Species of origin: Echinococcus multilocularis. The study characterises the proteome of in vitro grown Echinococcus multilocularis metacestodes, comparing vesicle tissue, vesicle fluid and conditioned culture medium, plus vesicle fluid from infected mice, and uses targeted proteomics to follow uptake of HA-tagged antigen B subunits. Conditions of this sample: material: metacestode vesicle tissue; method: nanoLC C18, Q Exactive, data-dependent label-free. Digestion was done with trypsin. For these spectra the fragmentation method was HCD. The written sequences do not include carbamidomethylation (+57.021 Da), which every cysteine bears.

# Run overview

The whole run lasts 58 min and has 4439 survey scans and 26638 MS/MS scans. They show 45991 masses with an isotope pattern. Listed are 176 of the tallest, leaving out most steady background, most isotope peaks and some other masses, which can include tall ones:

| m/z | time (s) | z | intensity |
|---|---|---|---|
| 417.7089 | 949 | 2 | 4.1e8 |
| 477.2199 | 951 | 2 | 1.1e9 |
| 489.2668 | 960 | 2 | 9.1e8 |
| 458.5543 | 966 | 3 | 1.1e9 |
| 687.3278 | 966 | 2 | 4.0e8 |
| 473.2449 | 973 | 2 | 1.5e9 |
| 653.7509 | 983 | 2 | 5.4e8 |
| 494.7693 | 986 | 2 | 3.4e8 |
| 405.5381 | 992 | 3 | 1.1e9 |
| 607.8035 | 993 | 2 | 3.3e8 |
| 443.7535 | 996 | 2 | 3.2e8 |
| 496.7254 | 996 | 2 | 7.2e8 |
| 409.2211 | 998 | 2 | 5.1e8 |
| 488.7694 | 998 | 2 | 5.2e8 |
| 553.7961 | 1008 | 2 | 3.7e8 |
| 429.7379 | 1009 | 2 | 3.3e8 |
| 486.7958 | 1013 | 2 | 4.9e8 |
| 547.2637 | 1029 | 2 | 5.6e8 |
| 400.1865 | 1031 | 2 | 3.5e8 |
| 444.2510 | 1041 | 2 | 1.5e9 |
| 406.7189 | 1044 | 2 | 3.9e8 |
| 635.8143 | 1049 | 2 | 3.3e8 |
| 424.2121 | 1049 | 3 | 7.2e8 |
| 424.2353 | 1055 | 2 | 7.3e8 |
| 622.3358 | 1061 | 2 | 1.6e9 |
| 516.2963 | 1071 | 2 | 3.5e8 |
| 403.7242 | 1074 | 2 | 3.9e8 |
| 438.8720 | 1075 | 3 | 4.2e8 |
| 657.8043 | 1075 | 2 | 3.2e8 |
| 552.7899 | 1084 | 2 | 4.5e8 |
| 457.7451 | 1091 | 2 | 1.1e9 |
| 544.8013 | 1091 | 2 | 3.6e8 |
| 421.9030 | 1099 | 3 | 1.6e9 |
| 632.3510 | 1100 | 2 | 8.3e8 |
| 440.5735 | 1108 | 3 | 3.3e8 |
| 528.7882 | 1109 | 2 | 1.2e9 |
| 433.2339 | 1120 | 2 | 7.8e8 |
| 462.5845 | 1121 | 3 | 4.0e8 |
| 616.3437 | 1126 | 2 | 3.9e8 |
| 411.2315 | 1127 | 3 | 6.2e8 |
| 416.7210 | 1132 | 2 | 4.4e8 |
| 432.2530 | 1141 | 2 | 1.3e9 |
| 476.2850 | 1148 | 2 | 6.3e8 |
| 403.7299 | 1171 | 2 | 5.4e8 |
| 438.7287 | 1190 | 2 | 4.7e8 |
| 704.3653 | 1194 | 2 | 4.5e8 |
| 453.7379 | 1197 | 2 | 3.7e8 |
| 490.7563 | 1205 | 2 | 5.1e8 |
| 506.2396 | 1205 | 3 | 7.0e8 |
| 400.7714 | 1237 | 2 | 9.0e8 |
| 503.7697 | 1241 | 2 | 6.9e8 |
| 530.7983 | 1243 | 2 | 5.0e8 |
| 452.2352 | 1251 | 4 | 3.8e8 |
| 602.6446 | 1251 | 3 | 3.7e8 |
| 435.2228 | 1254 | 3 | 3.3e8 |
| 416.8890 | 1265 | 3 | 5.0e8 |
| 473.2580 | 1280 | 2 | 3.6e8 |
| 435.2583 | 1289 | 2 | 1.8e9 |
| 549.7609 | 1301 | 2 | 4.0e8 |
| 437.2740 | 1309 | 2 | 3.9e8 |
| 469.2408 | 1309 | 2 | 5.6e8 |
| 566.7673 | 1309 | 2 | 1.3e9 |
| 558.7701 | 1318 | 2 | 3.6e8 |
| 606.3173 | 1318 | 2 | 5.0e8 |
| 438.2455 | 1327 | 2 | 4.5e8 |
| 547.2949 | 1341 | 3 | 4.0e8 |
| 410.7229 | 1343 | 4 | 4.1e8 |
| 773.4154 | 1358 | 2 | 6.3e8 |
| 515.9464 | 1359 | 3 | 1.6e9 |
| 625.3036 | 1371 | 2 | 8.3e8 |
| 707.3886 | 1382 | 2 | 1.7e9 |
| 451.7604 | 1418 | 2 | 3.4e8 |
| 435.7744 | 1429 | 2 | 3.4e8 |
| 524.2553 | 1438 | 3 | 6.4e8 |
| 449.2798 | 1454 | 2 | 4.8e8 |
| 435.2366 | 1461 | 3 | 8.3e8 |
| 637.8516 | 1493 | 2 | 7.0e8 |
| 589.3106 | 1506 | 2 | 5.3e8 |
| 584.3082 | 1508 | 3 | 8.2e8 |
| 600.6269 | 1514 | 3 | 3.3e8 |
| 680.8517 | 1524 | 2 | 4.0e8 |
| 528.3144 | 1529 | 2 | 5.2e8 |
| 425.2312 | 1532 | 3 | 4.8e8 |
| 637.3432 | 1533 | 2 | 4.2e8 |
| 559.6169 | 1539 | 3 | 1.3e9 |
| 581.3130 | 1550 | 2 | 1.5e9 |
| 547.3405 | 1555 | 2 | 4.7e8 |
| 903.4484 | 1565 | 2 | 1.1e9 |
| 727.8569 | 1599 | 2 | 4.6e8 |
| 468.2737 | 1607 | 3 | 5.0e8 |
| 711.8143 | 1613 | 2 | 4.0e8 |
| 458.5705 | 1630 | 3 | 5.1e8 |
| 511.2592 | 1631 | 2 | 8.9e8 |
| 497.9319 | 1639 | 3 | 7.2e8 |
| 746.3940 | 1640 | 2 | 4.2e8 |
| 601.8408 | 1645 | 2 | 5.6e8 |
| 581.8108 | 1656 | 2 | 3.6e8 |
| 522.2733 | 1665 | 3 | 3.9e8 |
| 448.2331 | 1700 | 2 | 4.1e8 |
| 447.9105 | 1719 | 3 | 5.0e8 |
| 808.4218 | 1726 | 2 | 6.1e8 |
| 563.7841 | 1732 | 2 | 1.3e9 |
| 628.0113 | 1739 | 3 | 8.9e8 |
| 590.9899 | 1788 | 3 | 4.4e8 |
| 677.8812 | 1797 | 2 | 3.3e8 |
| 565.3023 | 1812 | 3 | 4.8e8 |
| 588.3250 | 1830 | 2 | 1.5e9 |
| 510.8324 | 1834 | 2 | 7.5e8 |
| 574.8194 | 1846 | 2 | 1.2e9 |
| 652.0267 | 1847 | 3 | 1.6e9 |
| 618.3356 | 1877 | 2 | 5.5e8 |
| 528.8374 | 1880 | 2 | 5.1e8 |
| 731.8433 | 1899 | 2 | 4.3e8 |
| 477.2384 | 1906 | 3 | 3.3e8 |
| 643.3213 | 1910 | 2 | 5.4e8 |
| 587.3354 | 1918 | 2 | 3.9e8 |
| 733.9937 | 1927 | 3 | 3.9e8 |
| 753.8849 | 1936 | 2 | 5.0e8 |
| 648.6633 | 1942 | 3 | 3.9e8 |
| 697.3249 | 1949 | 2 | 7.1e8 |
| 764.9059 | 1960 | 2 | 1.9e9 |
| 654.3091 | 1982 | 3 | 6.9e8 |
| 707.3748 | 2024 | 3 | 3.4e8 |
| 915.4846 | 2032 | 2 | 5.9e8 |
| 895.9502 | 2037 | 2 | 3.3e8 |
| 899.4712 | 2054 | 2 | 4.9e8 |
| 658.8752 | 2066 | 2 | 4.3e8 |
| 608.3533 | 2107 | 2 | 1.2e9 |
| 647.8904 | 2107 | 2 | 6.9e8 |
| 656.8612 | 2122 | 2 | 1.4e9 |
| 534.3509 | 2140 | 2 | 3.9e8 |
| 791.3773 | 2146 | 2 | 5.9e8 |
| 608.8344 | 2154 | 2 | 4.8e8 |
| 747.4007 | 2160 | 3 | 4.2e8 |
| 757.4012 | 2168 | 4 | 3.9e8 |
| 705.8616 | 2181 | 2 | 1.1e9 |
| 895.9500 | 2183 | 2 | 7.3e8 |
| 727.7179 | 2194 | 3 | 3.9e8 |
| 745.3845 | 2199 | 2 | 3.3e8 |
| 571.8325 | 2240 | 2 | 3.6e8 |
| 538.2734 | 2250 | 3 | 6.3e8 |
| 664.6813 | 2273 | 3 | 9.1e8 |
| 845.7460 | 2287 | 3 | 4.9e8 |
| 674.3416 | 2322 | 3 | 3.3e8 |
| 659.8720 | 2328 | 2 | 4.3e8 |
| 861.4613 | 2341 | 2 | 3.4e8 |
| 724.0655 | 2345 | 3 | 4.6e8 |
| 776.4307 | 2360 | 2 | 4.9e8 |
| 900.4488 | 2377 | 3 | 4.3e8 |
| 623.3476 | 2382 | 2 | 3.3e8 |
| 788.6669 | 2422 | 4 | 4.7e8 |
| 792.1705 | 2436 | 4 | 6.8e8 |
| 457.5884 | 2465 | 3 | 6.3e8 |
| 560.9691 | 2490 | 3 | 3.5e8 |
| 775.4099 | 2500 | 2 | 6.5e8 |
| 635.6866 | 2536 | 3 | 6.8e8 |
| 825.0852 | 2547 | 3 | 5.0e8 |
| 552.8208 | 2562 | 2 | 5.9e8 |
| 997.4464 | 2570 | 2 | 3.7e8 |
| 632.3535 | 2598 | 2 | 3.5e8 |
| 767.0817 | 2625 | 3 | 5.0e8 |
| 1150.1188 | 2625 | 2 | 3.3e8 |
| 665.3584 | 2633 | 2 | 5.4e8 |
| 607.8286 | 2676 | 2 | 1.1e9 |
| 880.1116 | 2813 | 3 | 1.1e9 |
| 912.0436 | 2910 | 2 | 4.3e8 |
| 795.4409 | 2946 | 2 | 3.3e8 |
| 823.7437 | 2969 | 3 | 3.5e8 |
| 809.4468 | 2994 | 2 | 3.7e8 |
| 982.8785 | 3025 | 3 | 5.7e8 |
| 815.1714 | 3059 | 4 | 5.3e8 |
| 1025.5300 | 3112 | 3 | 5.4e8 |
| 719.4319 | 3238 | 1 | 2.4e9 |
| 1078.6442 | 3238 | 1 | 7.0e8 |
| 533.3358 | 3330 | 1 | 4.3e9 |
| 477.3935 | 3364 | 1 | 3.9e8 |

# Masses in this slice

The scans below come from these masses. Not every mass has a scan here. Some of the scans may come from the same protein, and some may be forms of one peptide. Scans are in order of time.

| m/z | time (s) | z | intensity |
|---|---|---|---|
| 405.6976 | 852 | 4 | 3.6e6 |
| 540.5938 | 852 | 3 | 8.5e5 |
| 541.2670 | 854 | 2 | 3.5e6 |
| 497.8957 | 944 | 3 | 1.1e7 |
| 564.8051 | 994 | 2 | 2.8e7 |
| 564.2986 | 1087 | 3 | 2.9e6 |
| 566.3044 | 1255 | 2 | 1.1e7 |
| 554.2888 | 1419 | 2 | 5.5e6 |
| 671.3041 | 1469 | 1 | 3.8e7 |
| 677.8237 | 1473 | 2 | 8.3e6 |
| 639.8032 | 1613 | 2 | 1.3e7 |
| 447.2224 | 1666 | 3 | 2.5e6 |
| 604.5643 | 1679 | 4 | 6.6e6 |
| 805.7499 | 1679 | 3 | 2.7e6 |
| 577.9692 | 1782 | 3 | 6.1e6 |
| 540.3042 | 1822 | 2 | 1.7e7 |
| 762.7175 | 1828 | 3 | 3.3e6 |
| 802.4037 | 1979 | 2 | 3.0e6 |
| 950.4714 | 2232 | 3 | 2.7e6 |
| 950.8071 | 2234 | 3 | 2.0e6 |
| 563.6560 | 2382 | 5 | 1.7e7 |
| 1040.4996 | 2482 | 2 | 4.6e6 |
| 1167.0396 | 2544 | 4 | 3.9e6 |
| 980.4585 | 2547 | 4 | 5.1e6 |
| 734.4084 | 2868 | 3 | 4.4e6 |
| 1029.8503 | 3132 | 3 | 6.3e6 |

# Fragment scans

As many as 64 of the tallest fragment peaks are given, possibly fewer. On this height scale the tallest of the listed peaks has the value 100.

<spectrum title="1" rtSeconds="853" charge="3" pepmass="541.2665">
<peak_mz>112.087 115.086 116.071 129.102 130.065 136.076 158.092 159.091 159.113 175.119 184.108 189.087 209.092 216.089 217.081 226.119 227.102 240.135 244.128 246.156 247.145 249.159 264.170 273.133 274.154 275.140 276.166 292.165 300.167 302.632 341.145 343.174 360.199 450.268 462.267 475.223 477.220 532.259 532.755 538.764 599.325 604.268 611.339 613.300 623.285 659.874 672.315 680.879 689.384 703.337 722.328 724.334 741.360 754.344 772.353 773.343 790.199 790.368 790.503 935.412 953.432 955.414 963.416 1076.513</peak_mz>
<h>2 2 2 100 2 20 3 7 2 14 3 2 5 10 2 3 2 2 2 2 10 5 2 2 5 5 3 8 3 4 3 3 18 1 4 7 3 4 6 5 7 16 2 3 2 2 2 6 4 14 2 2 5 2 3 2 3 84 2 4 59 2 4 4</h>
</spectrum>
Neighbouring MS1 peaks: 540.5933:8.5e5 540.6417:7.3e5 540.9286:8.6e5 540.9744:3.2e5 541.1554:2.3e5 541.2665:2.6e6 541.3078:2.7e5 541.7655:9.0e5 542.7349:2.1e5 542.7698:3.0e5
Best hit: KDNWPENHHSTVR picked at isotope +2
Conf.: 85%
From: Activator of 90 kDa heat shock protein ATPase (EmuJ_000241900, A0A087W232)
Assignments: 175.119: y1 +R, 462.267: y4 +STV, 599.325: y5 +H, 300.167: y5++, 1076.513: y9, 538.764: y9++, 244.128: b2 +KD, 158.092: y1-NH3, 226.119: b2-H2O, 227.102: b2-NH3, 341.145: b3-NH3, 112.087: imm(R-NH3), 159.091: imm(W)

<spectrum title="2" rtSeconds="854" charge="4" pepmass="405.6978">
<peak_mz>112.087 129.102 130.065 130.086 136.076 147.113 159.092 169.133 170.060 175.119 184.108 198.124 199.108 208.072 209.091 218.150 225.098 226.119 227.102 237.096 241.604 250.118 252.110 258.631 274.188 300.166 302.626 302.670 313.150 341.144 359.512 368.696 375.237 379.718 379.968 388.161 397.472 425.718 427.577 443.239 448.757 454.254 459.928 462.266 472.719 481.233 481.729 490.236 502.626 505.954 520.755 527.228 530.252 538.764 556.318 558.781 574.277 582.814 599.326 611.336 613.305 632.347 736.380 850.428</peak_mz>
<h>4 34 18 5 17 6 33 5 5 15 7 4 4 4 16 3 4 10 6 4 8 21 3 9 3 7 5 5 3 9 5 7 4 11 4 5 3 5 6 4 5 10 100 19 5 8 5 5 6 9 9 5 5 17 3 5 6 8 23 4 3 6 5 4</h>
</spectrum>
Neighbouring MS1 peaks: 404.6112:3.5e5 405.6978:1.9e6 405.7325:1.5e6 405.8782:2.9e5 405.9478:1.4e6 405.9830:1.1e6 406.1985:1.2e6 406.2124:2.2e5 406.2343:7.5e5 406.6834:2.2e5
Best hit: KDNWPENHHSTVR
Conf.: 99%
From: Activator of 90 kDa heat shock protein ATPase (EmuJ_000241900, A0A087W232)
Assignments: 175.119: y1 +R, 274.188: y2 +V, 375.237: y3 +T, 462.266: y4 +S, 599.326: y5 +H, 300.166: y5++, 736.380: y6 +H, 368.696: y6++, 850.428: y7 +N, 425.718: y7++, 490.236: y8++ +E, 538.764: y9++ +P, 359.512: y9+++, 481.233: y8-H2O++, 481.729: y8-NH3++, 530.252: y9-NH3++, 226.119: b2-H2O, 227.102: b2-NH3, 341.144: b3-NH3, 527.228: b4-NH3, 112.087: imm(R-NH3), 159.092: imm(W)

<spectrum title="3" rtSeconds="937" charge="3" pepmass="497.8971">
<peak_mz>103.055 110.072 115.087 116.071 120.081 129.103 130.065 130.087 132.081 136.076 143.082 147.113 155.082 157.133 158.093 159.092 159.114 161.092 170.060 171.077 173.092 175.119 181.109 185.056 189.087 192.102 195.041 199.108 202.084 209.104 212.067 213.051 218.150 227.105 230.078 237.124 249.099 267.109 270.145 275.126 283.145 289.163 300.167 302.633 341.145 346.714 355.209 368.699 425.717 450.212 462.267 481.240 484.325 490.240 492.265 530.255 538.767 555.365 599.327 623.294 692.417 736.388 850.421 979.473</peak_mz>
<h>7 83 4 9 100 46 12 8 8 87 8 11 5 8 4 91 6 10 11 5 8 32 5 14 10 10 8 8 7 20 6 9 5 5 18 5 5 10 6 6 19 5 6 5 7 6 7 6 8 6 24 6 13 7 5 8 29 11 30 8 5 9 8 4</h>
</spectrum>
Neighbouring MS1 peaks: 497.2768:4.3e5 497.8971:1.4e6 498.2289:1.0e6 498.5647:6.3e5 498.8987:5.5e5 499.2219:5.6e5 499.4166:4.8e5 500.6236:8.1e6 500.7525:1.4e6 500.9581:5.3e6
Compared with scan 2, this peptide measures about 128.09 Da lighter. The peaks in common include scan 2's y4, y5, y5++, y6, y6++, y7++, y8++ and y9++.
Best hit: DNWPENHHSTVR
Conf.: 99%
From: Activator of 90 kDa heat shock protein ATPase (EmuJ_000241900, A0A087W232)
Assignments: 175.119: y1 +R, 462.267: y4 +STV, 599.327: y5 +H, 300.167: y5++, 736.388: y6 +H, 368.699: y6++, 425.717: y7++ +N, 979.473: y8 +E, 490.240: y8++, 538.767: y9++ +P, 230.078: b2 +DN, 158.093: y1-NH3, 481.240: y8-H2O++, 530.255: y9-NH3++, 623.294: y10-NH3++, 212.067: b2-H2O, 213.051: b2-NH3, 202.084: a2, 161.092: internal ST-CO, 171.077: internal ST-H2O, 189.087: internal ST, 199.108: internal PE-CO, 227.105: internal PE, 275.126: internal HH, 341.145: internal PEN, 110.072: imm(H), 159.092: imm(W)

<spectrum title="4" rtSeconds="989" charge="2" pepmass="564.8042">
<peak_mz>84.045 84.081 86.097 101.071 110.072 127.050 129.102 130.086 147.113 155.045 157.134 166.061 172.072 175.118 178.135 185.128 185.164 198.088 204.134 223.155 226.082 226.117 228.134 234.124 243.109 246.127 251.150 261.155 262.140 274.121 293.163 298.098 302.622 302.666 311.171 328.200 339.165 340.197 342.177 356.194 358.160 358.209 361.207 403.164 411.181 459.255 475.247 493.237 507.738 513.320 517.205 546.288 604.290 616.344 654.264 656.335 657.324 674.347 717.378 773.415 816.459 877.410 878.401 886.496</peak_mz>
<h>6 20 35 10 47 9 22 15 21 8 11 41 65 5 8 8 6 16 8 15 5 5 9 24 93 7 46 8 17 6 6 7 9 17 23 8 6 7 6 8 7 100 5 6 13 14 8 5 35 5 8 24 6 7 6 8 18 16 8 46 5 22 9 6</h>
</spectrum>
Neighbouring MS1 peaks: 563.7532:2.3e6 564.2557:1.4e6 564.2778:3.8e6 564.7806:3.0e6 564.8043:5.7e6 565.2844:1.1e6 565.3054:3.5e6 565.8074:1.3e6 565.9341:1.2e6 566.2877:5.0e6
Best hit: GNAIVQSTPGGK
Conf.: 99%
From: Activator of 90 kDa heat shock protein ATPase (EmuJ_000241900, A0A087W232)
Assignments: 147.113: y1 +K, 204.134: y2 +G, 261.155: y3 +G, 358.209: y4 +P, 459.255: y5 +T, 546.288: y6 +S, 674.347: y7 +Q, 773.415: y8 +V, 886.496: y9 +I, 172.072: b2 +GN, 243.109: b3 +A, 356.194: b4 +I, 129.102: y1-H2O, 130.086: y1-NH3, 340.197: y4-H2O, 656.335: y7-H2O, 657.324: y7-NH3, 155.045: b2-NH3, 226.082: b3-NH3, 339.165: b4-NH3, 328.200: a4, 157.134: internal AI-CO, 185.128: internal AI, 228.134: internal VQ, 84.045: imm(Q-NH3), 84.081: imm(K-NH3), 86.097: imm(L/I), 101.071: imm(Q)

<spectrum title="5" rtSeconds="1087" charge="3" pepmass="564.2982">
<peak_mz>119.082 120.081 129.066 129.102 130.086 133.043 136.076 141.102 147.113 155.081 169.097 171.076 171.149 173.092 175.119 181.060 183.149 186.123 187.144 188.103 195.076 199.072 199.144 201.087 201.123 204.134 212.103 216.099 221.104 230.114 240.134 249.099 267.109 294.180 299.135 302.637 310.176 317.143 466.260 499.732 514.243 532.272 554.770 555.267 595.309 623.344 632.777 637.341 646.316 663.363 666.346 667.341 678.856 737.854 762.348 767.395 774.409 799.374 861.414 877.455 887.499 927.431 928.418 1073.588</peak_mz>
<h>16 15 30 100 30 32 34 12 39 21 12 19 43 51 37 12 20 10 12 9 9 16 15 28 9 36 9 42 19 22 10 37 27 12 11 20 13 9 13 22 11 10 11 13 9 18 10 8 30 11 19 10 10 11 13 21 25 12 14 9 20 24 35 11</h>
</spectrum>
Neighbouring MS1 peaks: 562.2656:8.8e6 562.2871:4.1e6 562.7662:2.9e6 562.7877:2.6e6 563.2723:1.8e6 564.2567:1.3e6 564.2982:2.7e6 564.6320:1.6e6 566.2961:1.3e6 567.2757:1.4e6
Best hit: TNTQTASVLKNDNVGK picked at isotope +1
Conf.: 99%
From: LIM and SH3 domain protein 1 (EmuJ_000751400, A0A068YCP0)
Assignments: 147.113: y1 +K, 204.134: y2 +G, 532.272: y5 +DNV, 646.316: y6 +N, 774.409: y7 +K, 887.499: y8 +L, 1073.588: y10 +SV, 623.344: y12++ +TA, 216.099: b2 +TN, 317.143: b3 +T, 129.102: y1-H2O, 130.086: y1-NH3, 186.123: y2-H2O, 678.856: y13-NH3++, 199.072: b2-NH3, 299.135: b3-H2O, 188.103: a2

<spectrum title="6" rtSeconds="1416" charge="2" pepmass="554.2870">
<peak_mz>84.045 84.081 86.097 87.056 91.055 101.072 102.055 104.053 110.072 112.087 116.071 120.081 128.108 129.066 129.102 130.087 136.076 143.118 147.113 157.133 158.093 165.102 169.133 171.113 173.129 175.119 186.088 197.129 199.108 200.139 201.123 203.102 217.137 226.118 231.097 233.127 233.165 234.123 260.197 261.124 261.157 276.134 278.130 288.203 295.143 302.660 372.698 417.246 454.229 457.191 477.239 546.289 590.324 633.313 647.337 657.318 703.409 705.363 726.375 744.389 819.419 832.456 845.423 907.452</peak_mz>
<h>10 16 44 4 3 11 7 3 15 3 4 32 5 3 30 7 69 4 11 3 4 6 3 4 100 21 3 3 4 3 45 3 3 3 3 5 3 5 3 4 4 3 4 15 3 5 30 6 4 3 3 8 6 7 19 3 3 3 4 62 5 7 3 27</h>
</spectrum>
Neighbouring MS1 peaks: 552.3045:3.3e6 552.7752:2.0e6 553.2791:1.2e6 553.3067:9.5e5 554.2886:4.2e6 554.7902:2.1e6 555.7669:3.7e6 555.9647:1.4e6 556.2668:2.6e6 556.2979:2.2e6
Best hit: TVYPTEELR
Conf.: 99%
From: LIM and SH3 domain protein 1 (EmuJ_000751400, A0A068YCP0)
Assignments: 175.119: y1 +R, 288.203: y2 +L, 417.246: y3 +E, 546.289: y4 +E, 647.337: y5 +T, 744.389: y6 +P, 372.698: y6++, 907.452: y7 +Y, 454.229: y7++, 201.123: b2 +TV, 158.093: y1-NH3, 726.375: y6-H2O, 173.129: a2, 171.113: internal PT-CO, 199.108: internal PT, 203.102: internal TE-CO, 231.097: internal TE, 233.127: internal YP-CO, 261.124: internal YP, 457.191: internal PTEE, 84.045: imm(E-H2O), 86.097: imm(L/I), 102.055: imm(E), 112.087: imm(R-NH3), 136.076: imm(Y)

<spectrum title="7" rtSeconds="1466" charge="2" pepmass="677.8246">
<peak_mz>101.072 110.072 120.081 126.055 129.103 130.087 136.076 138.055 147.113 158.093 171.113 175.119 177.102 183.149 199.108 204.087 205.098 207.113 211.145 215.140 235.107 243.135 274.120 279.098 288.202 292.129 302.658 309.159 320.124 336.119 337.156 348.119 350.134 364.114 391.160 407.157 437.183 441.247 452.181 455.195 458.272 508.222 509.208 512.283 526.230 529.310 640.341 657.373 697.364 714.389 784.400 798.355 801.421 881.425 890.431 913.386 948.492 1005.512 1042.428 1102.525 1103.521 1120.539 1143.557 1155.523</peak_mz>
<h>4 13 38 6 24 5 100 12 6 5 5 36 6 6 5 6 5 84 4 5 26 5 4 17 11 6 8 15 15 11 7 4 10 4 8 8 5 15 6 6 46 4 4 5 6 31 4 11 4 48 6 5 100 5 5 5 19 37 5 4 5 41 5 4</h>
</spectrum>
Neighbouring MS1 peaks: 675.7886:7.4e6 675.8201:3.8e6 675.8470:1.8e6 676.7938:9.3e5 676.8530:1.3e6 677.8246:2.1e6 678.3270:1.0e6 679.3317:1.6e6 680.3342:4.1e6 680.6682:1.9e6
Best hit: AYDGFSGQAPSVR
Conf.: 99%
From: Clathrin light chain (EmuJ_000925600, A0A068YGW0)
Assignments: 175.119: y1 +R, 458.272: y4 +PSV, 529.310: y5 +A, 657.373: y6 +Q, 714.389: y7 +G, 801.421: y8 +S, 948.492: y9 +F, 1005.512: y10 +G, 1120.539: y11 +D, 235.107: b2 +AY, 350.134: b3 +D, 407.157: b4 +G, 158.093: y1-NH3, 441.247: y4-NH3, 512.283: y5-NH3, 640.341: y6-NH3, 697.364: y7-NH3, 784.400: y8-NH3, 1102.525: y11-H2O, 1103.521: y11-NH3, 207.113: a2, 177.102: internal GF-CO, 205.098: internal GF, 274.120: internal GFS-H2O, 279.098: internal YD, 292.129: internal GFS, 320.124: internal DGF, 336.119: internal YDG, 101.072: imm(Q), 120.081: imm(F), 136.076: imm(Y)

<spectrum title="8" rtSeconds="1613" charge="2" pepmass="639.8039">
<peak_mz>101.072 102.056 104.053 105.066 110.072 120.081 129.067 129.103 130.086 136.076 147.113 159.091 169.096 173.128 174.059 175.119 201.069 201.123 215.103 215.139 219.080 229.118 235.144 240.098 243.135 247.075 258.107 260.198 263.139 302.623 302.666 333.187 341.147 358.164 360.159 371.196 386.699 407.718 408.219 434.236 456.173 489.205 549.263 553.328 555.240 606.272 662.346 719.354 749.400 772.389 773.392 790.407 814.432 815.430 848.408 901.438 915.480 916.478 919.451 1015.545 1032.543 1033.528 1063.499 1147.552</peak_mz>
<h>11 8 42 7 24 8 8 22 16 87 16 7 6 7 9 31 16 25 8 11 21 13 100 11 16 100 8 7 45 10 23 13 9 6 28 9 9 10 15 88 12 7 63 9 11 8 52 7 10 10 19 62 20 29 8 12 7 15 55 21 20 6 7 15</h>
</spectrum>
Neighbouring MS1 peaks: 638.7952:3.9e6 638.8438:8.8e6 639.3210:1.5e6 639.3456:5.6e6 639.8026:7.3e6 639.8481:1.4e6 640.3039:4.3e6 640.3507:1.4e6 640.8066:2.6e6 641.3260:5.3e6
Best hit: MDLEQIDTGTR
Conf.: 99%
From: Activator of 90 kDa heat shock protein ATPase (EmuJ_000241900, A0A087W232)
Assignments: 175.119: y1 +R, 333.187: y3 +GT, 434.236: y4 +T, 549.263: y5 +D, 662.346: y6 +I, 790.407: y7 +Q, 919.451: y8 +E, 1032.543: y9 +L, 1147.552: y10 +D, 247.075: b2 +MD, 360.159: b3 +L, 489.205: b4 +E, 772.389: y7-H2O, 386.699: y7-H2O++, 901.438: y8-H2O, 219.080: a2, 201.123: internal DL-CO, 215.139: internal LE-CO, 229.118: internal DL, 240.098: internal EQ-H2O, 243.135: internal LE, 258.107: internal EQ, 358.164: internal DLE, 371.196: internal LEQ, 101.072: imm(Q), 102.056: imm(E), 104.053: imm(M)

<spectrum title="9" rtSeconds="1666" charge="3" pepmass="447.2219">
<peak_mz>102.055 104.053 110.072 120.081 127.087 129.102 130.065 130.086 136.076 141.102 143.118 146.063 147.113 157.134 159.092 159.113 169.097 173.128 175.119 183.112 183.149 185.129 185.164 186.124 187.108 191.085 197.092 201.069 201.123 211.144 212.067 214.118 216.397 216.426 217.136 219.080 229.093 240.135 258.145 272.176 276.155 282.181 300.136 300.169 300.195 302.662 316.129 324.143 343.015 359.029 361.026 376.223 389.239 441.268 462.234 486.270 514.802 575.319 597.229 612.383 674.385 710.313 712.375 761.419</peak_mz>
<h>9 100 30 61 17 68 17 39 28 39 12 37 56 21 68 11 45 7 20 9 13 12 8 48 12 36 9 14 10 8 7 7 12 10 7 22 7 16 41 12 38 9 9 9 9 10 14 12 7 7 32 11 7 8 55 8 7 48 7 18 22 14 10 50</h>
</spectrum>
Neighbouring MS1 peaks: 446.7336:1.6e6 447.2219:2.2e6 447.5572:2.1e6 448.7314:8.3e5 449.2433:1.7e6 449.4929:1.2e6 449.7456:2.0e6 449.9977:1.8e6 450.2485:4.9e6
Best hit: NVNNWHWIEK
Conf.: 95%
From: Activator of 90 kDa heat shock protein ATPase (EmuJ_000241900, A0A087W232)
Assignments: 147.113: y1 +K, 276.155: y2 +E, 389.239: y3 +I, 575.319: y4 +W, 712.375: y5 +H, 214.118: b2 +NV, 129.102: y1-H2O, 130.086: y1-NH3, 258.145: y2-H2O, 197.092: b2-NH3, 186.124: a2, 300.169: a3, 102.055: imm(E), 110.072: imm(H), 159.092: imm(W)

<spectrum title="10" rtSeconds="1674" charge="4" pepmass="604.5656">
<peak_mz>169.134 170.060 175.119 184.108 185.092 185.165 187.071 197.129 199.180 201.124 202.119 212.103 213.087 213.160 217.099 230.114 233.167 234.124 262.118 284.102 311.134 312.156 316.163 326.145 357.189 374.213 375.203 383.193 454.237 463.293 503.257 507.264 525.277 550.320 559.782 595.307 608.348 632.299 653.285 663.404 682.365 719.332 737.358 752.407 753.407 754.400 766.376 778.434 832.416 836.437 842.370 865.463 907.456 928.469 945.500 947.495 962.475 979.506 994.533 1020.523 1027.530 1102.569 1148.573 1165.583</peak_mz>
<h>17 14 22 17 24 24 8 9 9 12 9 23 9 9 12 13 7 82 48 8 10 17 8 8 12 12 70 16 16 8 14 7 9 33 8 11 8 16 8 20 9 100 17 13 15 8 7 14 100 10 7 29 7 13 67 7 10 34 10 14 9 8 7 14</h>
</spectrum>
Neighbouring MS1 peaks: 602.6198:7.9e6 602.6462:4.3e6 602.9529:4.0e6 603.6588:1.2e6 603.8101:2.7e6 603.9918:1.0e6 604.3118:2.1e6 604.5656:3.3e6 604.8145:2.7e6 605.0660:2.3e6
Best hit: QTPNNKAPVDALWNSDISSTKK picked at isotope +1
Conf.: 90%
From: Activator of 90 kDa heat shock protein ATPase (EmuJ_000241900, A0A087W232)
Assignments: 463.293: y4, 550.320: y5 +S, 663.404: y6 +I, 778.434: y7 +D, 865.463: y8 +S, 979.506: y9 +N, 1165.583: y10 +W, 230.114: b2 +QT, 962.475: y9-NH3, 212.103: b2-H2O, 213.087: b2-NH3, 737.358: b7-NH3, 559.782: b11-H2O++, 202.119: a2, 312.156: internal PVD, 326.145: internal PNN, 357.189: internal NNK, 383.193: internal APVD, 525.277: internal PNNKA

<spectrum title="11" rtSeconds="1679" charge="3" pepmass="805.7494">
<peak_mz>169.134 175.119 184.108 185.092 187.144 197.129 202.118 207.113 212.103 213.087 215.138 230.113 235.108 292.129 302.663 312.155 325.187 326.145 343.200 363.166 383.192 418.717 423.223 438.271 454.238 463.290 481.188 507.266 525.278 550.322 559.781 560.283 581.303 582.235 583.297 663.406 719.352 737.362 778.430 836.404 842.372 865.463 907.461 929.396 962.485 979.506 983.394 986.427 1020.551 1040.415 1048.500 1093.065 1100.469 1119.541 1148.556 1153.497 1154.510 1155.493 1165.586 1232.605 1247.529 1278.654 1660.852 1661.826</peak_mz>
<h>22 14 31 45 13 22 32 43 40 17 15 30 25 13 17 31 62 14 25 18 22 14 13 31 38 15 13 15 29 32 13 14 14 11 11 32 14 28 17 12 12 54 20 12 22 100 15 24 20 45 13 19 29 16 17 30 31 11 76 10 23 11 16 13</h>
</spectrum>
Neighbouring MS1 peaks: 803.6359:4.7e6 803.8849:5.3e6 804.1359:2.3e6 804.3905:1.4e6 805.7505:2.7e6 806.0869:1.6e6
Best hit: QTPNNKAPVDALWNSDISSTKK picked at isotope +1
Conf.: 90%
From: Activator of 90 kDa heat shock protein ATPase (EmuJ_000241900, A0A087W232)
Assignments: 463.290: y4, 550.322: y5 +S, 663.406: y6 +I, 778.430: y7 +D, 865.463: y8 +S, 979.506: y9 +N, 1165.586: y10 +W, 583.297: y10++, 1660.852: y15, 1093.065: y20++, 230.113: b2 +QT, 962.485: y9-NH3, 1148.556: y10-NH3, 212.103: b2-H2O, 213.087: b2-NH3, 737.362: b7-NH3, 1048.500: b10-NH3, 1119.541: b11-NH3, 559.781: b11-H2O++, 560.283: b11-NH3++, 202.118: a2, 169.134: internal PV-CO, 197.129: internal PV, 312.155: internal PVD, 326.145: internal PNN, 383.192: internal APVD, 454.238: internal PNNK, 525.278: internal PNNKA

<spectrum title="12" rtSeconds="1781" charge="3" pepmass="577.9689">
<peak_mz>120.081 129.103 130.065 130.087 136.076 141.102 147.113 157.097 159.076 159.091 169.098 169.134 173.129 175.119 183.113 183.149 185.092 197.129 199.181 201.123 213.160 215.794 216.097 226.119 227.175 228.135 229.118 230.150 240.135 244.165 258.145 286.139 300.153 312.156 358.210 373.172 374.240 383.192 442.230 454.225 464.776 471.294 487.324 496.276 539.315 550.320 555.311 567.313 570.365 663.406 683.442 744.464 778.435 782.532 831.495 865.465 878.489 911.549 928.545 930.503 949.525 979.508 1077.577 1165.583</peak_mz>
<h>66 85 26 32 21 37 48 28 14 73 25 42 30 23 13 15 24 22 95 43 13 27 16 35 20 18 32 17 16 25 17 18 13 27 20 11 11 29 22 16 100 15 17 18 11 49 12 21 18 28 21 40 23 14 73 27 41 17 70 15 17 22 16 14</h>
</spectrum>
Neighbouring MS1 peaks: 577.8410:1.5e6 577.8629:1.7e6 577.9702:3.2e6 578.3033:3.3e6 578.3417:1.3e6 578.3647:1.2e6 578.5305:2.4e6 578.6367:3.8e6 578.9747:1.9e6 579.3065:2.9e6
Best hit: APVDALWNSDISSTKK
Conf.: 99%
From: Activator of 90 kDa heat shock protein ATPase (EmuJ_000241900, A0A087W232)
Assignments: 147.113: y1 +K, 550.320: y5, 663.406: y6 +I, 778.435: y7 +D, 865.465: y8 +S, 979.508: y9 +N, 1165.583: y10 +W, 169.098: b2 +AP, 383.192: b4 +VD, 454.225: b5 +A, 567.313: b6 +L, 129.103: y1-H2O, 130.087: y1-NH3, 141.102: a2, 286.139: internal VDA, 300.153: internal DAL, 312.156: internal PVD, 496.276: internal PVDAL, 159.091: imm(W)
Likely interfering peptide: IIPSGSIIQVK, charge 2, m/z 577.86; its peaks: 227.175: b2, 374.240: y3, 487.324: y4, 555.311: b6, 744.464: y7, 831.495: y8, 928.545: y9

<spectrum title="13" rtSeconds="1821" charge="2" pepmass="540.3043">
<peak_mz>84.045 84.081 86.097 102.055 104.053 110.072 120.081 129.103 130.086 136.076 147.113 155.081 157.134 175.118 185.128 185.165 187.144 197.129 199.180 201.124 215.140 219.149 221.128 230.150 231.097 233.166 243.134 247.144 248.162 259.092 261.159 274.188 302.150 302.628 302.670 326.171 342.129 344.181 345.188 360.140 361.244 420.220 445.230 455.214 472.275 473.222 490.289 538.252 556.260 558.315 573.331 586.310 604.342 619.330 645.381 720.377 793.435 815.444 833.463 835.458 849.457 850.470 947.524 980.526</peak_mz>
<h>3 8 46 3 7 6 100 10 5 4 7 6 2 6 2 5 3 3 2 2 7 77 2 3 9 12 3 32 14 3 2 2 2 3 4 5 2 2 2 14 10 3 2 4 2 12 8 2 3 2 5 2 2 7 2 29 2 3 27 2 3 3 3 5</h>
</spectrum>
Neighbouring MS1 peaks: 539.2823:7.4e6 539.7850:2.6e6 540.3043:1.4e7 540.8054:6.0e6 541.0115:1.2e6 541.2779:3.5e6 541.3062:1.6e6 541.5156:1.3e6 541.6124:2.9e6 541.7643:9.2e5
Best hit: VFITEELTK
Conf.: 99%
From: Activator of 90 kDa heat shock protein ATPase (EmuJ_000241900, A0A087W232)
Assignments: 147.113: y1 +K, 248.162: y2 +T, 361.244: y3 +L, 490.289: y4 +E, 619.330: y5 +E, 720.377: y6 +T, 833.463: y7 +I, 980.526: y8 +F, 247.144: b2 +VF, 129.103: y1-H2O, 130.086: y1-NH3, 230.150: y2-H2O, 472.275: y4-H2O, 815.444: y7-H2O, 219.149: a2, 187.144: internal IT-CO, 197.129: internal IT-H2O, 215.140: internal IT, 231.097: internal TE, 233.166: internal FI-CO, 243.134: internal EL, 259.092: internal EE, 261.159: internal FI, 326.171: internal ITE-H2O, 342.129: internal TEE-H2O, 344.181: internal ITE, 360.140: internal TEE, 473.222: internal ITEE, 84.045: imm(E-H2O), 84.081: imm(K-NH3), 86.097: imm(L/I), 102.055: imm(E), 120.081: imm(F)

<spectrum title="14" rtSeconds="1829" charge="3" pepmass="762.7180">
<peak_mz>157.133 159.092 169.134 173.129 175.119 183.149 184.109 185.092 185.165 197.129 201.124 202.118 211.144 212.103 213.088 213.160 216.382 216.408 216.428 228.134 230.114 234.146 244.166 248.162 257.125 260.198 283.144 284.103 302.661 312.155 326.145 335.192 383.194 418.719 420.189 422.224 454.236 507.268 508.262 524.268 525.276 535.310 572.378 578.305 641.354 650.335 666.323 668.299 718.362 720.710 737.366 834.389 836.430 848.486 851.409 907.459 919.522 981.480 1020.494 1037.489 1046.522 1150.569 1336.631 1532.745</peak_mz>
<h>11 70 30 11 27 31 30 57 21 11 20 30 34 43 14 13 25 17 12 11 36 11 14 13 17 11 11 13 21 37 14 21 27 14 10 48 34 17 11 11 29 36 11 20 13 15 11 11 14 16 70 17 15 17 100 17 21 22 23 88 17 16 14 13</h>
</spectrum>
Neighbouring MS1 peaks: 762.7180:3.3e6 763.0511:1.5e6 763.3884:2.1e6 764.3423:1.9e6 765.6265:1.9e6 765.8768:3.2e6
Best hit: QTPNNKAPVDALWNSDISSTK
Conf.: 99%
From: Activator of 90 kDa heat shock protein ATPase (EmuJ_000241900, A0A087W232)
Assignments: 248.162: y2 +TK, 335.192: y3 +S, 422.224: y4 +S, 535.310: y5 +I, 650.335: y6 +D, 737.366: y7 +S, 851.409: y8 +N, 1037.489: y9 +W, 1150.569: y10 +L, 1336.631: y12 +DA, 1532.745: y14 +PV, 230.114: b2 +QT, 718.362: b13++, 159.092: y3-H2O++, 834.389: y8-NH3, 1020.494: y19-NH3++, 212.103: b2-H2O, 213.088: b2-NH3, 666.323: b6-NH3, 524.268: b10-H2O++, 202.118: a2, 169.134: internal PV-CO, 173.129: internal IS-CO, 197.129: internal PV, 201.124: internal IS, 312.155: internal PVD, 326.145: internal PNN, 383.194: internal APVD, 525.276: internal PNNKA

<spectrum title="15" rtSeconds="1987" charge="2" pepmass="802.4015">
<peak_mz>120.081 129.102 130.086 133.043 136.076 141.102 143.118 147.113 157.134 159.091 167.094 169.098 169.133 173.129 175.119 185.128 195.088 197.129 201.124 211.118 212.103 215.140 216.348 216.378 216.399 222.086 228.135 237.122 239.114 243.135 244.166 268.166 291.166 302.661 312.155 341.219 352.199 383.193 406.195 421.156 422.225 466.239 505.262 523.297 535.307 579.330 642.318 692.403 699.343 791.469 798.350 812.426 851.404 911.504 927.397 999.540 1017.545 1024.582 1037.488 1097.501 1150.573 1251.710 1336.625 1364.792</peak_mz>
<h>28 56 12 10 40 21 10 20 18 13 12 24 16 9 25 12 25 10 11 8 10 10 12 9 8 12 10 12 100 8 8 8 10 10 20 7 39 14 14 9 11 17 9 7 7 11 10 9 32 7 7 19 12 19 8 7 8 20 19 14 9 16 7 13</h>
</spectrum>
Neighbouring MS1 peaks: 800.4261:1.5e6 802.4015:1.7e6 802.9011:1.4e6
Compared with scan 12, this peptide measures about 128.10 Da lighter. Recurring here: that scan's b2, b4 and y1. Shifted by that mass: that scan's y5 to 422.225 (y4 here), y6 to 535.307 (y5 here), y9 to 851.404 (y8 here), y10 to 1037.488 (y9 here).
Best hit: APVDALWNSDISSTK
Conf.: 99%
From: Activator of 90 kDa heat shock protein ATPase (EmuJ_000241900, A0A087W232)
Assignments: 147.113: y1 +K, 422.225: y4 +SST, 535.307: y5 +I, 851.404: y8 +NSD, 1037.488: y9 +W, 1150.573: y10 +L, 1336.625: y12 +DA, 169.098: b2 +AP, 268.166: b3 +V, 383.193: b4 +D, 129.102: y1-H2O, 130.086: y1-NH3, 141.102: a2, 159.091: imm(W)

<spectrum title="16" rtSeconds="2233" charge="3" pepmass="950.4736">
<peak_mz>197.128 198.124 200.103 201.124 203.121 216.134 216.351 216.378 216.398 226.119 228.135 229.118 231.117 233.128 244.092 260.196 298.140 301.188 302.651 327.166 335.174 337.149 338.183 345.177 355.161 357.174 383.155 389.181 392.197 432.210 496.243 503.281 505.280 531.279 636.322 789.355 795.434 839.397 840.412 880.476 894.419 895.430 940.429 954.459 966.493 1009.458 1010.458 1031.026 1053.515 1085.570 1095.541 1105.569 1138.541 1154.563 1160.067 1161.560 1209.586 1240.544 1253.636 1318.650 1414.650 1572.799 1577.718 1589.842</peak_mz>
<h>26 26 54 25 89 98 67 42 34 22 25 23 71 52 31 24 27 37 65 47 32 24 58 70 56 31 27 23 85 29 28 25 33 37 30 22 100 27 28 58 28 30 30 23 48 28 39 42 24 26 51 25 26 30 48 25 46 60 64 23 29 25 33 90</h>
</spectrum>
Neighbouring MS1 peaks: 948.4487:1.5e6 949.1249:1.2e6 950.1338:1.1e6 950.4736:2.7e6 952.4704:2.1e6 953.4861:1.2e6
Best hit: SKESVEEEGDAVPIYRPDLVMIGGMK
Conf.: 99%
From: LIM and SH3 domain protein 1 (EmuJ_000751400, A0A068YCP0)
Assignments: 335.174: y3 +GMK, 392.197: y4 +G, 505.280: y5 +I, 636.322: y6 +M, 1589.842: y14, 795.434: y14++, 880.476: y16++ +AV, 966.493: y18++ +GD, 1031.026: y19++ +E, 1095.541: y20++ +E, 1160.067: y21++ +E, 1209.586: y22++ +V, 216.134: b2 +SK, 345.177: b3 +E, 432.210: b4 +S, 531.279: b5 +V, 789.355: b7 +EE, 895.430: b16++, 1572.799: y14-NH3, 198.124: b2-H2O, 327.166: b3-H2O, 503.281: a5, 197.128: internal VP, 201.124: internal VE-CO, 203.121: internal VM-CO, 228.135: internal IGG, 229.118: internal VE, 231.117: internal VM, 244.092: internal GDA

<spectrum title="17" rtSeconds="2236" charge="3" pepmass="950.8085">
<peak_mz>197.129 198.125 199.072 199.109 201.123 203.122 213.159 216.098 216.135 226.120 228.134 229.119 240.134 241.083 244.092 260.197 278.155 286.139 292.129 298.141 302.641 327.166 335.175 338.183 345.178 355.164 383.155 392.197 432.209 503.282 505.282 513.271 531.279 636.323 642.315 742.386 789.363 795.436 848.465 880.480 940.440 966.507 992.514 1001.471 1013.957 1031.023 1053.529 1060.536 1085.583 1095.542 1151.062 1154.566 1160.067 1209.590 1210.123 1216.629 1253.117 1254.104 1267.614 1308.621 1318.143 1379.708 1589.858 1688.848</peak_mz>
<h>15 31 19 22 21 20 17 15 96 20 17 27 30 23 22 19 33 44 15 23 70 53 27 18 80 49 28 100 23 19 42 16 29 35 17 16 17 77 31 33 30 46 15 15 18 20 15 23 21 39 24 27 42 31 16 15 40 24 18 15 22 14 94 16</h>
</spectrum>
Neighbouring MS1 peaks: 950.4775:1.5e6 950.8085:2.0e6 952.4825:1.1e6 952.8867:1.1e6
Best hit: SKESVEEEGDAVPIYRPDLVMIGGMK picked at isotope +1
Conf.: 99%
From: LIM and SH3 domain protein 1 (EmuJ_000751400, A0A068YCP0)
Assignments: 278.155: y2 +MK, 335.175: y3 +G, 392.197: y4 +G, 505.282: y5 +I, 636.323: y6 +M, 848.465: y8 +LV, 1060.536: y10 +PD, 1379.708: y12 +YR, 1589.858: y14 +PI, 795.436: y14++, 880.480: y16++ +AV, 966.507: y18++ +GD, 1031.023: y19++ +E, 1095.542: y20++ +E, 1160.067: y21++ +E, 1209.590: y22++ +V, 1253.117: y23++ +S, 216.135: b2 +SK, 345.178: b3 +E, 432.209: b4 +S, 531.279: b5 +V, 789.363: b7 +EE, 1001.471: b18++, 1151.062: y21-H2O++, 1308.621: y24-H2O++, 198.125: b2-H2O, 199.109: b2-NH3, 327.166: b3-H2O, 513.271: b5-H2O, 642.315: b6-H2O, 503.282: a5, 197.129: internal VP, 201.123: internal VE-CO, 213.159: internal LV, 228.134: internal IGG, 229.119: internal VE, 244.092: internal GDA, 286.139: internal DAV, 742.386: internal PIYRPD

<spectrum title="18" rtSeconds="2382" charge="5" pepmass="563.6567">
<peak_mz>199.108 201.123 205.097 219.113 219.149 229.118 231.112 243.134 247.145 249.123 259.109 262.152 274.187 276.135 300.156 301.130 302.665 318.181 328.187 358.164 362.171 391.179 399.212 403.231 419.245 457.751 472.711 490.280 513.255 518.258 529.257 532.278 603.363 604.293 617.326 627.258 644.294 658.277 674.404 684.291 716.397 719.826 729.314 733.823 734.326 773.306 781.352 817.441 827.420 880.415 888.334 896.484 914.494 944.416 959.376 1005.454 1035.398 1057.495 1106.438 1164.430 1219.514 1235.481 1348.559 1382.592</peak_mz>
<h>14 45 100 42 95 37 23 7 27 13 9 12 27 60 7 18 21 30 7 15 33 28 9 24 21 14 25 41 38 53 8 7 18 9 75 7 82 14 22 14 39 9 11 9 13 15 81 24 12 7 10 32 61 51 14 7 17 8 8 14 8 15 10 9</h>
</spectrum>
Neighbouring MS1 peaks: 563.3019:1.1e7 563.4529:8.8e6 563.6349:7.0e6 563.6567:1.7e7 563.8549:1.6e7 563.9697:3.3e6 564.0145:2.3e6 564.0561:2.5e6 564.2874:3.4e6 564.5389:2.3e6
Best hit: unidentified

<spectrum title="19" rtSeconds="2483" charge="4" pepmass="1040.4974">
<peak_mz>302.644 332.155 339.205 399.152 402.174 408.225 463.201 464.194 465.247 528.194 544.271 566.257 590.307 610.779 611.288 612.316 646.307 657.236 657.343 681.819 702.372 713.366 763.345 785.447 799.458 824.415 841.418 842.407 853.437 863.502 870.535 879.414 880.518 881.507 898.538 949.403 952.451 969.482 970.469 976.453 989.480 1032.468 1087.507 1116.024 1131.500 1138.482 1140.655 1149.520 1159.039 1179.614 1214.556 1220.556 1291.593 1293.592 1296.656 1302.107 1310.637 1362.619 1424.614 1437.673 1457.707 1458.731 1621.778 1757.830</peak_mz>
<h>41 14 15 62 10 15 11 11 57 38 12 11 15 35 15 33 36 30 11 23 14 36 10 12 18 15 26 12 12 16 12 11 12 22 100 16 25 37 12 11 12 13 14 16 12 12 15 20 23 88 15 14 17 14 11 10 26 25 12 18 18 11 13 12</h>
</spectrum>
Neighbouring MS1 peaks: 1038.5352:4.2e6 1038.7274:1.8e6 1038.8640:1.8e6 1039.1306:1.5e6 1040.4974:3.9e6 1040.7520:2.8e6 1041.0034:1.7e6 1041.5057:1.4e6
Best hit: LKLTQTNVPADDEEGTQSGWQTHYFMPIQQTFGFGGK picked at isotope +2
Conf.: 80%
Not ruled out: LKLTQTNVPADDEEGTQSGWQ[+0.9840]THYFMPIQQTFGFGGK picked at isotope +1, 5%
From: Activator of 90 kDa heat shock protein ATPase (EmuJ_000241900, A0A087W232)
Assignments for the first candidate: 408.225: y4, 465.247: y5 +G, 612.316: y6 +F, 713.366: y7 +T, 841.418: y8 +Q, 969.482: y9 +Q, 1179.614: y11 +PI, 590.307: y11++, 1310.637: y12 +M, 1457.707: y13 +F, 1757.830: y15 +HY, 879.414: y15++, 1159.039: y20++, 1302.107: y23++ +GTQ, 799.458: b7, 898.538: b8 +V, 1296.656: b12, 952.451: y9-NH3, 1214.556: y21-NH3++, 1293.592: y23-NH3++, 880.518: b8-H2O, 881.507: b8-NH3, 870.535: a8, 339.205: internal PIQ, 399.152: internal PADD, 402.174: internal THY, 528.194: internal PADDE, 657.236: internal PADDEE

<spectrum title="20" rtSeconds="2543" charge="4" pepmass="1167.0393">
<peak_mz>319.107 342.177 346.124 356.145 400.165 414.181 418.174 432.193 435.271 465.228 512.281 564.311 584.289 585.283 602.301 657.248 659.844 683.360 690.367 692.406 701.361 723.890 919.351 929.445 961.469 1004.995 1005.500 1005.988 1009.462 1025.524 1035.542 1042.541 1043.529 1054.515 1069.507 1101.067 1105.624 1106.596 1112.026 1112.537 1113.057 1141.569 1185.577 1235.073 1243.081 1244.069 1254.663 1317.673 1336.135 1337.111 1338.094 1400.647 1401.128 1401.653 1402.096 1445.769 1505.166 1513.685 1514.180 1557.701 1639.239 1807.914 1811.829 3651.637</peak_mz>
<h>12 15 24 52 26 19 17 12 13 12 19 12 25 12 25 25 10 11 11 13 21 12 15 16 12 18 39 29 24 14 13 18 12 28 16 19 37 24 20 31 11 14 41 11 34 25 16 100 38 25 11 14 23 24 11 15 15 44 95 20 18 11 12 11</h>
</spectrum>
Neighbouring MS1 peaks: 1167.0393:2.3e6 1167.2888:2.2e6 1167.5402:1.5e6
Best hit: VCGTIAVNNLSEEYSPEEWDFDVSCQSTKPDANEVKEFLR picked at isotope +2
Conf.: 90%
From: Activator of 90 kDa heat shock protein ATPase (EmuJ_000241900, A0A087W232)
Assignments: 435.271: y3 +FLR, 564.311: y4 +E, 692.406: y5 +K, 1317.673: y11, 1445.769: y12 +K, 961.469: y16++, 1004.995: y17++ +S, 1054.515: y18++ +V, 1112.026: y19++ +D, 1185.577: y20++ +F, 1243.081: y21++ +D, 1336.135: y22++ +W, 1400.647: y23++ +E, 1513.685: y25++ +PE, 1009.462: y25+++, 418.174: b4, 602.301: b6 +IA, 701.361: b7 +V, 929.445: b9 +NN, 1042.541: b10 +L, 1505.166: y25-NH3++, 400.165: b4-H2O, 584.289: b6-H2O, 683.360: b7-H2O, 1112.537: b11-NH3, 319.107: internal CGT, 342.177: internal NNL, 346.124: internal SEE, 356.145: internal PEE, 432.193: internal CGTI, 657.248: internal PEEWD, 1005.500: y17++ isotope, 1514.180: y25++ isotope

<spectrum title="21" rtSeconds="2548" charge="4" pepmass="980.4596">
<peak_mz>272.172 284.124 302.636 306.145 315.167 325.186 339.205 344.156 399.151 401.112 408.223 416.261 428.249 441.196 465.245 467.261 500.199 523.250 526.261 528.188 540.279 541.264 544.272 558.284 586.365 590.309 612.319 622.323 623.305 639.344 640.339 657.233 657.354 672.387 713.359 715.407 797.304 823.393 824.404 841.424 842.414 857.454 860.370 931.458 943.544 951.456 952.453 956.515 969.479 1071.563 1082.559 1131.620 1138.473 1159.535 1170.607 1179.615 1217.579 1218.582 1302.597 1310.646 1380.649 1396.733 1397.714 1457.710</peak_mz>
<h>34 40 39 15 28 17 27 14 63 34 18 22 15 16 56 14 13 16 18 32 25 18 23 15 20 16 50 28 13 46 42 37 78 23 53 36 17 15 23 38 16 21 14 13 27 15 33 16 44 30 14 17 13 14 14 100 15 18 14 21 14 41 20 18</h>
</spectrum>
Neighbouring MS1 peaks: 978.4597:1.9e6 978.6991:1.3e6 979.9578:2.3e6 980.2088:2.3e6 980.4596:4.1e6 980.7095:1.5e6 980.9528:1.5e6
Best hit: LTQTNVPADDEEGTQSGWQTHYFMPIQQTFGFGGK picked at isotope +3
Conf.: 60%
Not ruled out: LTQTNVPADDEEGTQSGWQ[+0.9840]THYFMPIQQTFGFGGK picked at isotope +2, 25%
From: Activator of 90 kDa heat shock protein ATPase (EmuJ_000241900, A0A087W232)
Assignments for the first candidate: 408.223: y4, 465.245: y5 +G, 612.319: y6 +F, 713.359: y7 +T, 841.424: y8 +Q, 969.479: y9 +Q, 1082.559: y10 +I, 1179.615: y11 +P, 590.309: y11++, 1310.646: y12 +M, 1457.710: y13 +F, 558.284: b5, 657.354: b6 +V, 823.393: y8-H2O, 824.404: y8-NH3, 951.456: y9-H2O, 952.453: y9-NH3, 325.186: b3-H2O, 540.279: b5-H2O, 541.264: b5-NH3, 639.344: b6-H2O, 640.339: b6-NH3, 284.124: internal PAD, 306.145: internal TFG, 315.167: internal TNV, 344.156: internal QTN, 399.151: internal PADD, 467.261: internal PIQQ, 528.188: internal PADDE, 657.233: internal PADDEE

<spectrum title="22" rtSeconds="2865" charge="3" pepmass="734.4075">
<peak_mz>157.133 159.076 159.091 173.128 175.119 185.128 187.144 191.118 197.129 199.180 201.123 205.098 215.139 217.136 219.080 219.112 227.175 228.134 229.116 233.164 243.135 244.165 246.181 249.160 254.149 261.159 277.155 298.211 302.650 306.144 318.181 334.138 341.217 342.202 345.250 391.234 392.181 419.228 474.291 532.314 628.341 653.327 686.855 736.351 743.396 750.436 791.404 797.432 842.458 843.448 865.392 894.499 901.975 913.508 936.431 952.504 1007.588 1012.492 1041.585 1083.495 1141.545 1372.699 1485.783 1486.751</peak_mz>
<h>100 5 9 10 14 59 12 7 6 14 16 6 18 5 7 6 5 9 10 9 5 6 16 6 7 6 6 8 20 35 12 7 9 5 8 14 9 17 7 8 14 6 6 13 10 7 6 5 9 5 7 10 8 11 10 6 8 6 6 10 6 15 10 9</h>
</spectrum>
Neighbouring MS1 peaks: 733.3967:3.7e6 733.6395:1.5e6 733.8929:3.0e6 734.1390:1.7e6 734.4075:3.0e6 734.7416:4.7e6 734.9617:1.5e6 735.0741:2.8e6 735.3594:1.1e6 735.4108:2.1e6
Best hit: ALLTGFIIDTDKYYLEVVK
Conf.: 99%
From: Activator of 90 kDa heat shock protein ATPase (EmuJ_000241900, A0A087W232)
Assignments: 246.181: y2 +VK, 345.250: y3 +V, 173.128: y3++, 474.291: y4 +E, 750.436: y6 +YL, 913.508: y7 +Y, 1041.585: y8 +K, 1372.699: y11 +DTD, 686.855: y11++, 1485.783: y12 +I, 743.396: y12++, 901.975: y15++ +GFI, 952.504: y16++ +T, 185.128: b2 +AL, 298.211: b3 +L, 157.133: a2, 306.144: internal TGF, 318.181: internal GFI, 342.202: internal IID, 419.228: internal LTGF
Likely interfering peptide: KIPQNEAIIIFAEGNFWGR, charge 3, m/z 735.06; its peaks: 175.119: y1, 736.351: y6, 865.392: y7, 894.499: b8, 936.431: y8, 1007.588: b9, 1083.495: y9

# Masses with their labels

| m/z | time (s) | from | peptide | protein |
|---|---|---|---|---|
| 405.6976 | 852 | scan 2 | KDNWPENHHSTVR | Activator of 90 kDa heat shock protein ATPase (A0A087W232) |
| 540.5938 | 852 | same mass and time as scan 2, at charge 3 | KDNWPENHHSTVR | Activator of 90 kDa heat shock protein ATPase (A0A087W232) |
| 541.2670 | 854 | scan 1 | KDNWPENHHSTVR picked at isotope +2 | Activator of 90 kDa heat shock protein ATPase (A0A087W232) |
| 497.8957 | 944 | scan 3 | DNWPENHHSTVR | Activator of 90 kDa heat shock protein ATPase (A0A087W232) |
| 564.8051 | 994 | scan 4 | GNAIVQSTPGGK | Activator of 90 kDa heat shock protein ATPase (A0A087W232) |
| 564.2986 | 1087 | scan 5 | TNTQTASVLKNDNVGK picked at isotope +1 | LIM and SH3 domain protein 1 (A0A068YCP0) |
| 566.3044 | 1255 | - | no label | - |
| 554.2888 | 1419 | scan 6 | TVYPTEELR | LIM and SH3 domain protein 1 (A0A068YCP0) |
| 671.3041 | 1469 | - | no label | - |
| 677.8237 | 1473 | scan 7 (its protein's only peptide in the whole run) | AYDGFSGQAPSVR | Clathrin light chain (A0A068YGW0) (rests on one peptide) |
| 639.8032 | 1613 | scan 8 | MDLEQIDTGTR | Activator of 90 kDa heat shock protein ATPase (A0A087W232) |
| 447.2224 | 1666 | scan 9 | NVNNWHWIEK | Activator of 90 kDa heat shock protein ATPase (A0A087W232) |
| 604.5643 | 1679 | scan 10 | QTPNNKAPVDALWNSDISSTKK picked at isotope +1 | Activator of 90 kDa heat shock protein ATPase (A0A087W232) |
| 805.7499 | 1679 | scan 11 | QTPNNKAPVDALWNSDISSTKK picked at isotope +1 | Activator of 90 kDa heat shock protein ATPase (A0A087W232) |
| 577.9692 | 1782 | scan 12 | APVDALWNSDISSTKK | Activator of 90 kDa heat shock protein ATPase (A0A087W232) |
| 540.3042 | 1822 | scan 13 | VFITEELTK | Activator of 90 kDa heat shock protein ATPase (A0A087W232) |
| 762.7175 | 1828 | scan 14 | QTPNNKAPVDALWNSDISSTK | Activator of 90 kDa heat shock protein ATPase (A0A087W232) |
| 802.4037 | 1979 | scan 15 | APVDALWNSDISSTK | Activator of 90 kDa heat shock protein ATPase (A0A087W232) |
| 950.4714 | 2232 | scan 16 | SKESVEEEGDAVPIYRPDLVMIGGMK | LIM and SH3 domain protein 1 (A0A068YCP0) |
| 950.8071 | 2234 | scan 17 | SKESVEEEGDAVPIYRPDLVMIGGMK picked at isotope +1 | LIM and SH3 domain protein 1 (A0A068YCP0) |
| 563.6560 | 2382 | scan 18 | no label | - |
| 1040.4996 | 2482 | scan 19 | LKLTQTNVPADDEEGTQSGWQTHYFMPIQQTFGFGGK picked at isotope +2 (uncertain) | Activator of 90 kDa heat shock protein ATPase (A0A087W232) |
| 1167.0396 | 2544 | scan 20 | VCGTIAVNNLSEEYSPEEWDFDVSCQSTKPDANEVKEFLR picked at isotope +2 | Activator of 90 kDa heat shock protein ATPase (A0A087W232) |
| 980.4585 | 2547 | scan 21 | LTQTNVPADDEEGTQSGWQTHYFMPIQQTFGFGGK picked at isotope +3 (uncertain) | Activator of 90 kDa heat shock protein ATPase (A0A087W232) |
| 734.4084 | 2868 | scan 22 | ALLTGFIIDTDKYYLEVVK | Activator of 90 kDa heat shock protein ATPase (A0A087W232) |
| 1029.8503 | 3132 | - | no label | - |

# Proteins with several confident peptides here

- Scans 1, 2, 3, 4, 8, 9, 10, 11, 12, 13, 14, 15, 19, 20, 21 and 22: 14 peptides of Activator of 90 kDa heat shock protein ATPase (EmuJ_000241900, A0A087W232). These scans cover residues 21-30, 42-60, 102-141, 184-205, 236-244, 249-260 and 287-347 of its 349 residues.
- Scans 5, 6, 16 and 17: 3 peptides of LIM and SH3 domain protein 1 (EmuJ_000751400, A0A068YCP0). These scans cover residues 13-21 and 170-211 of its 280 residues.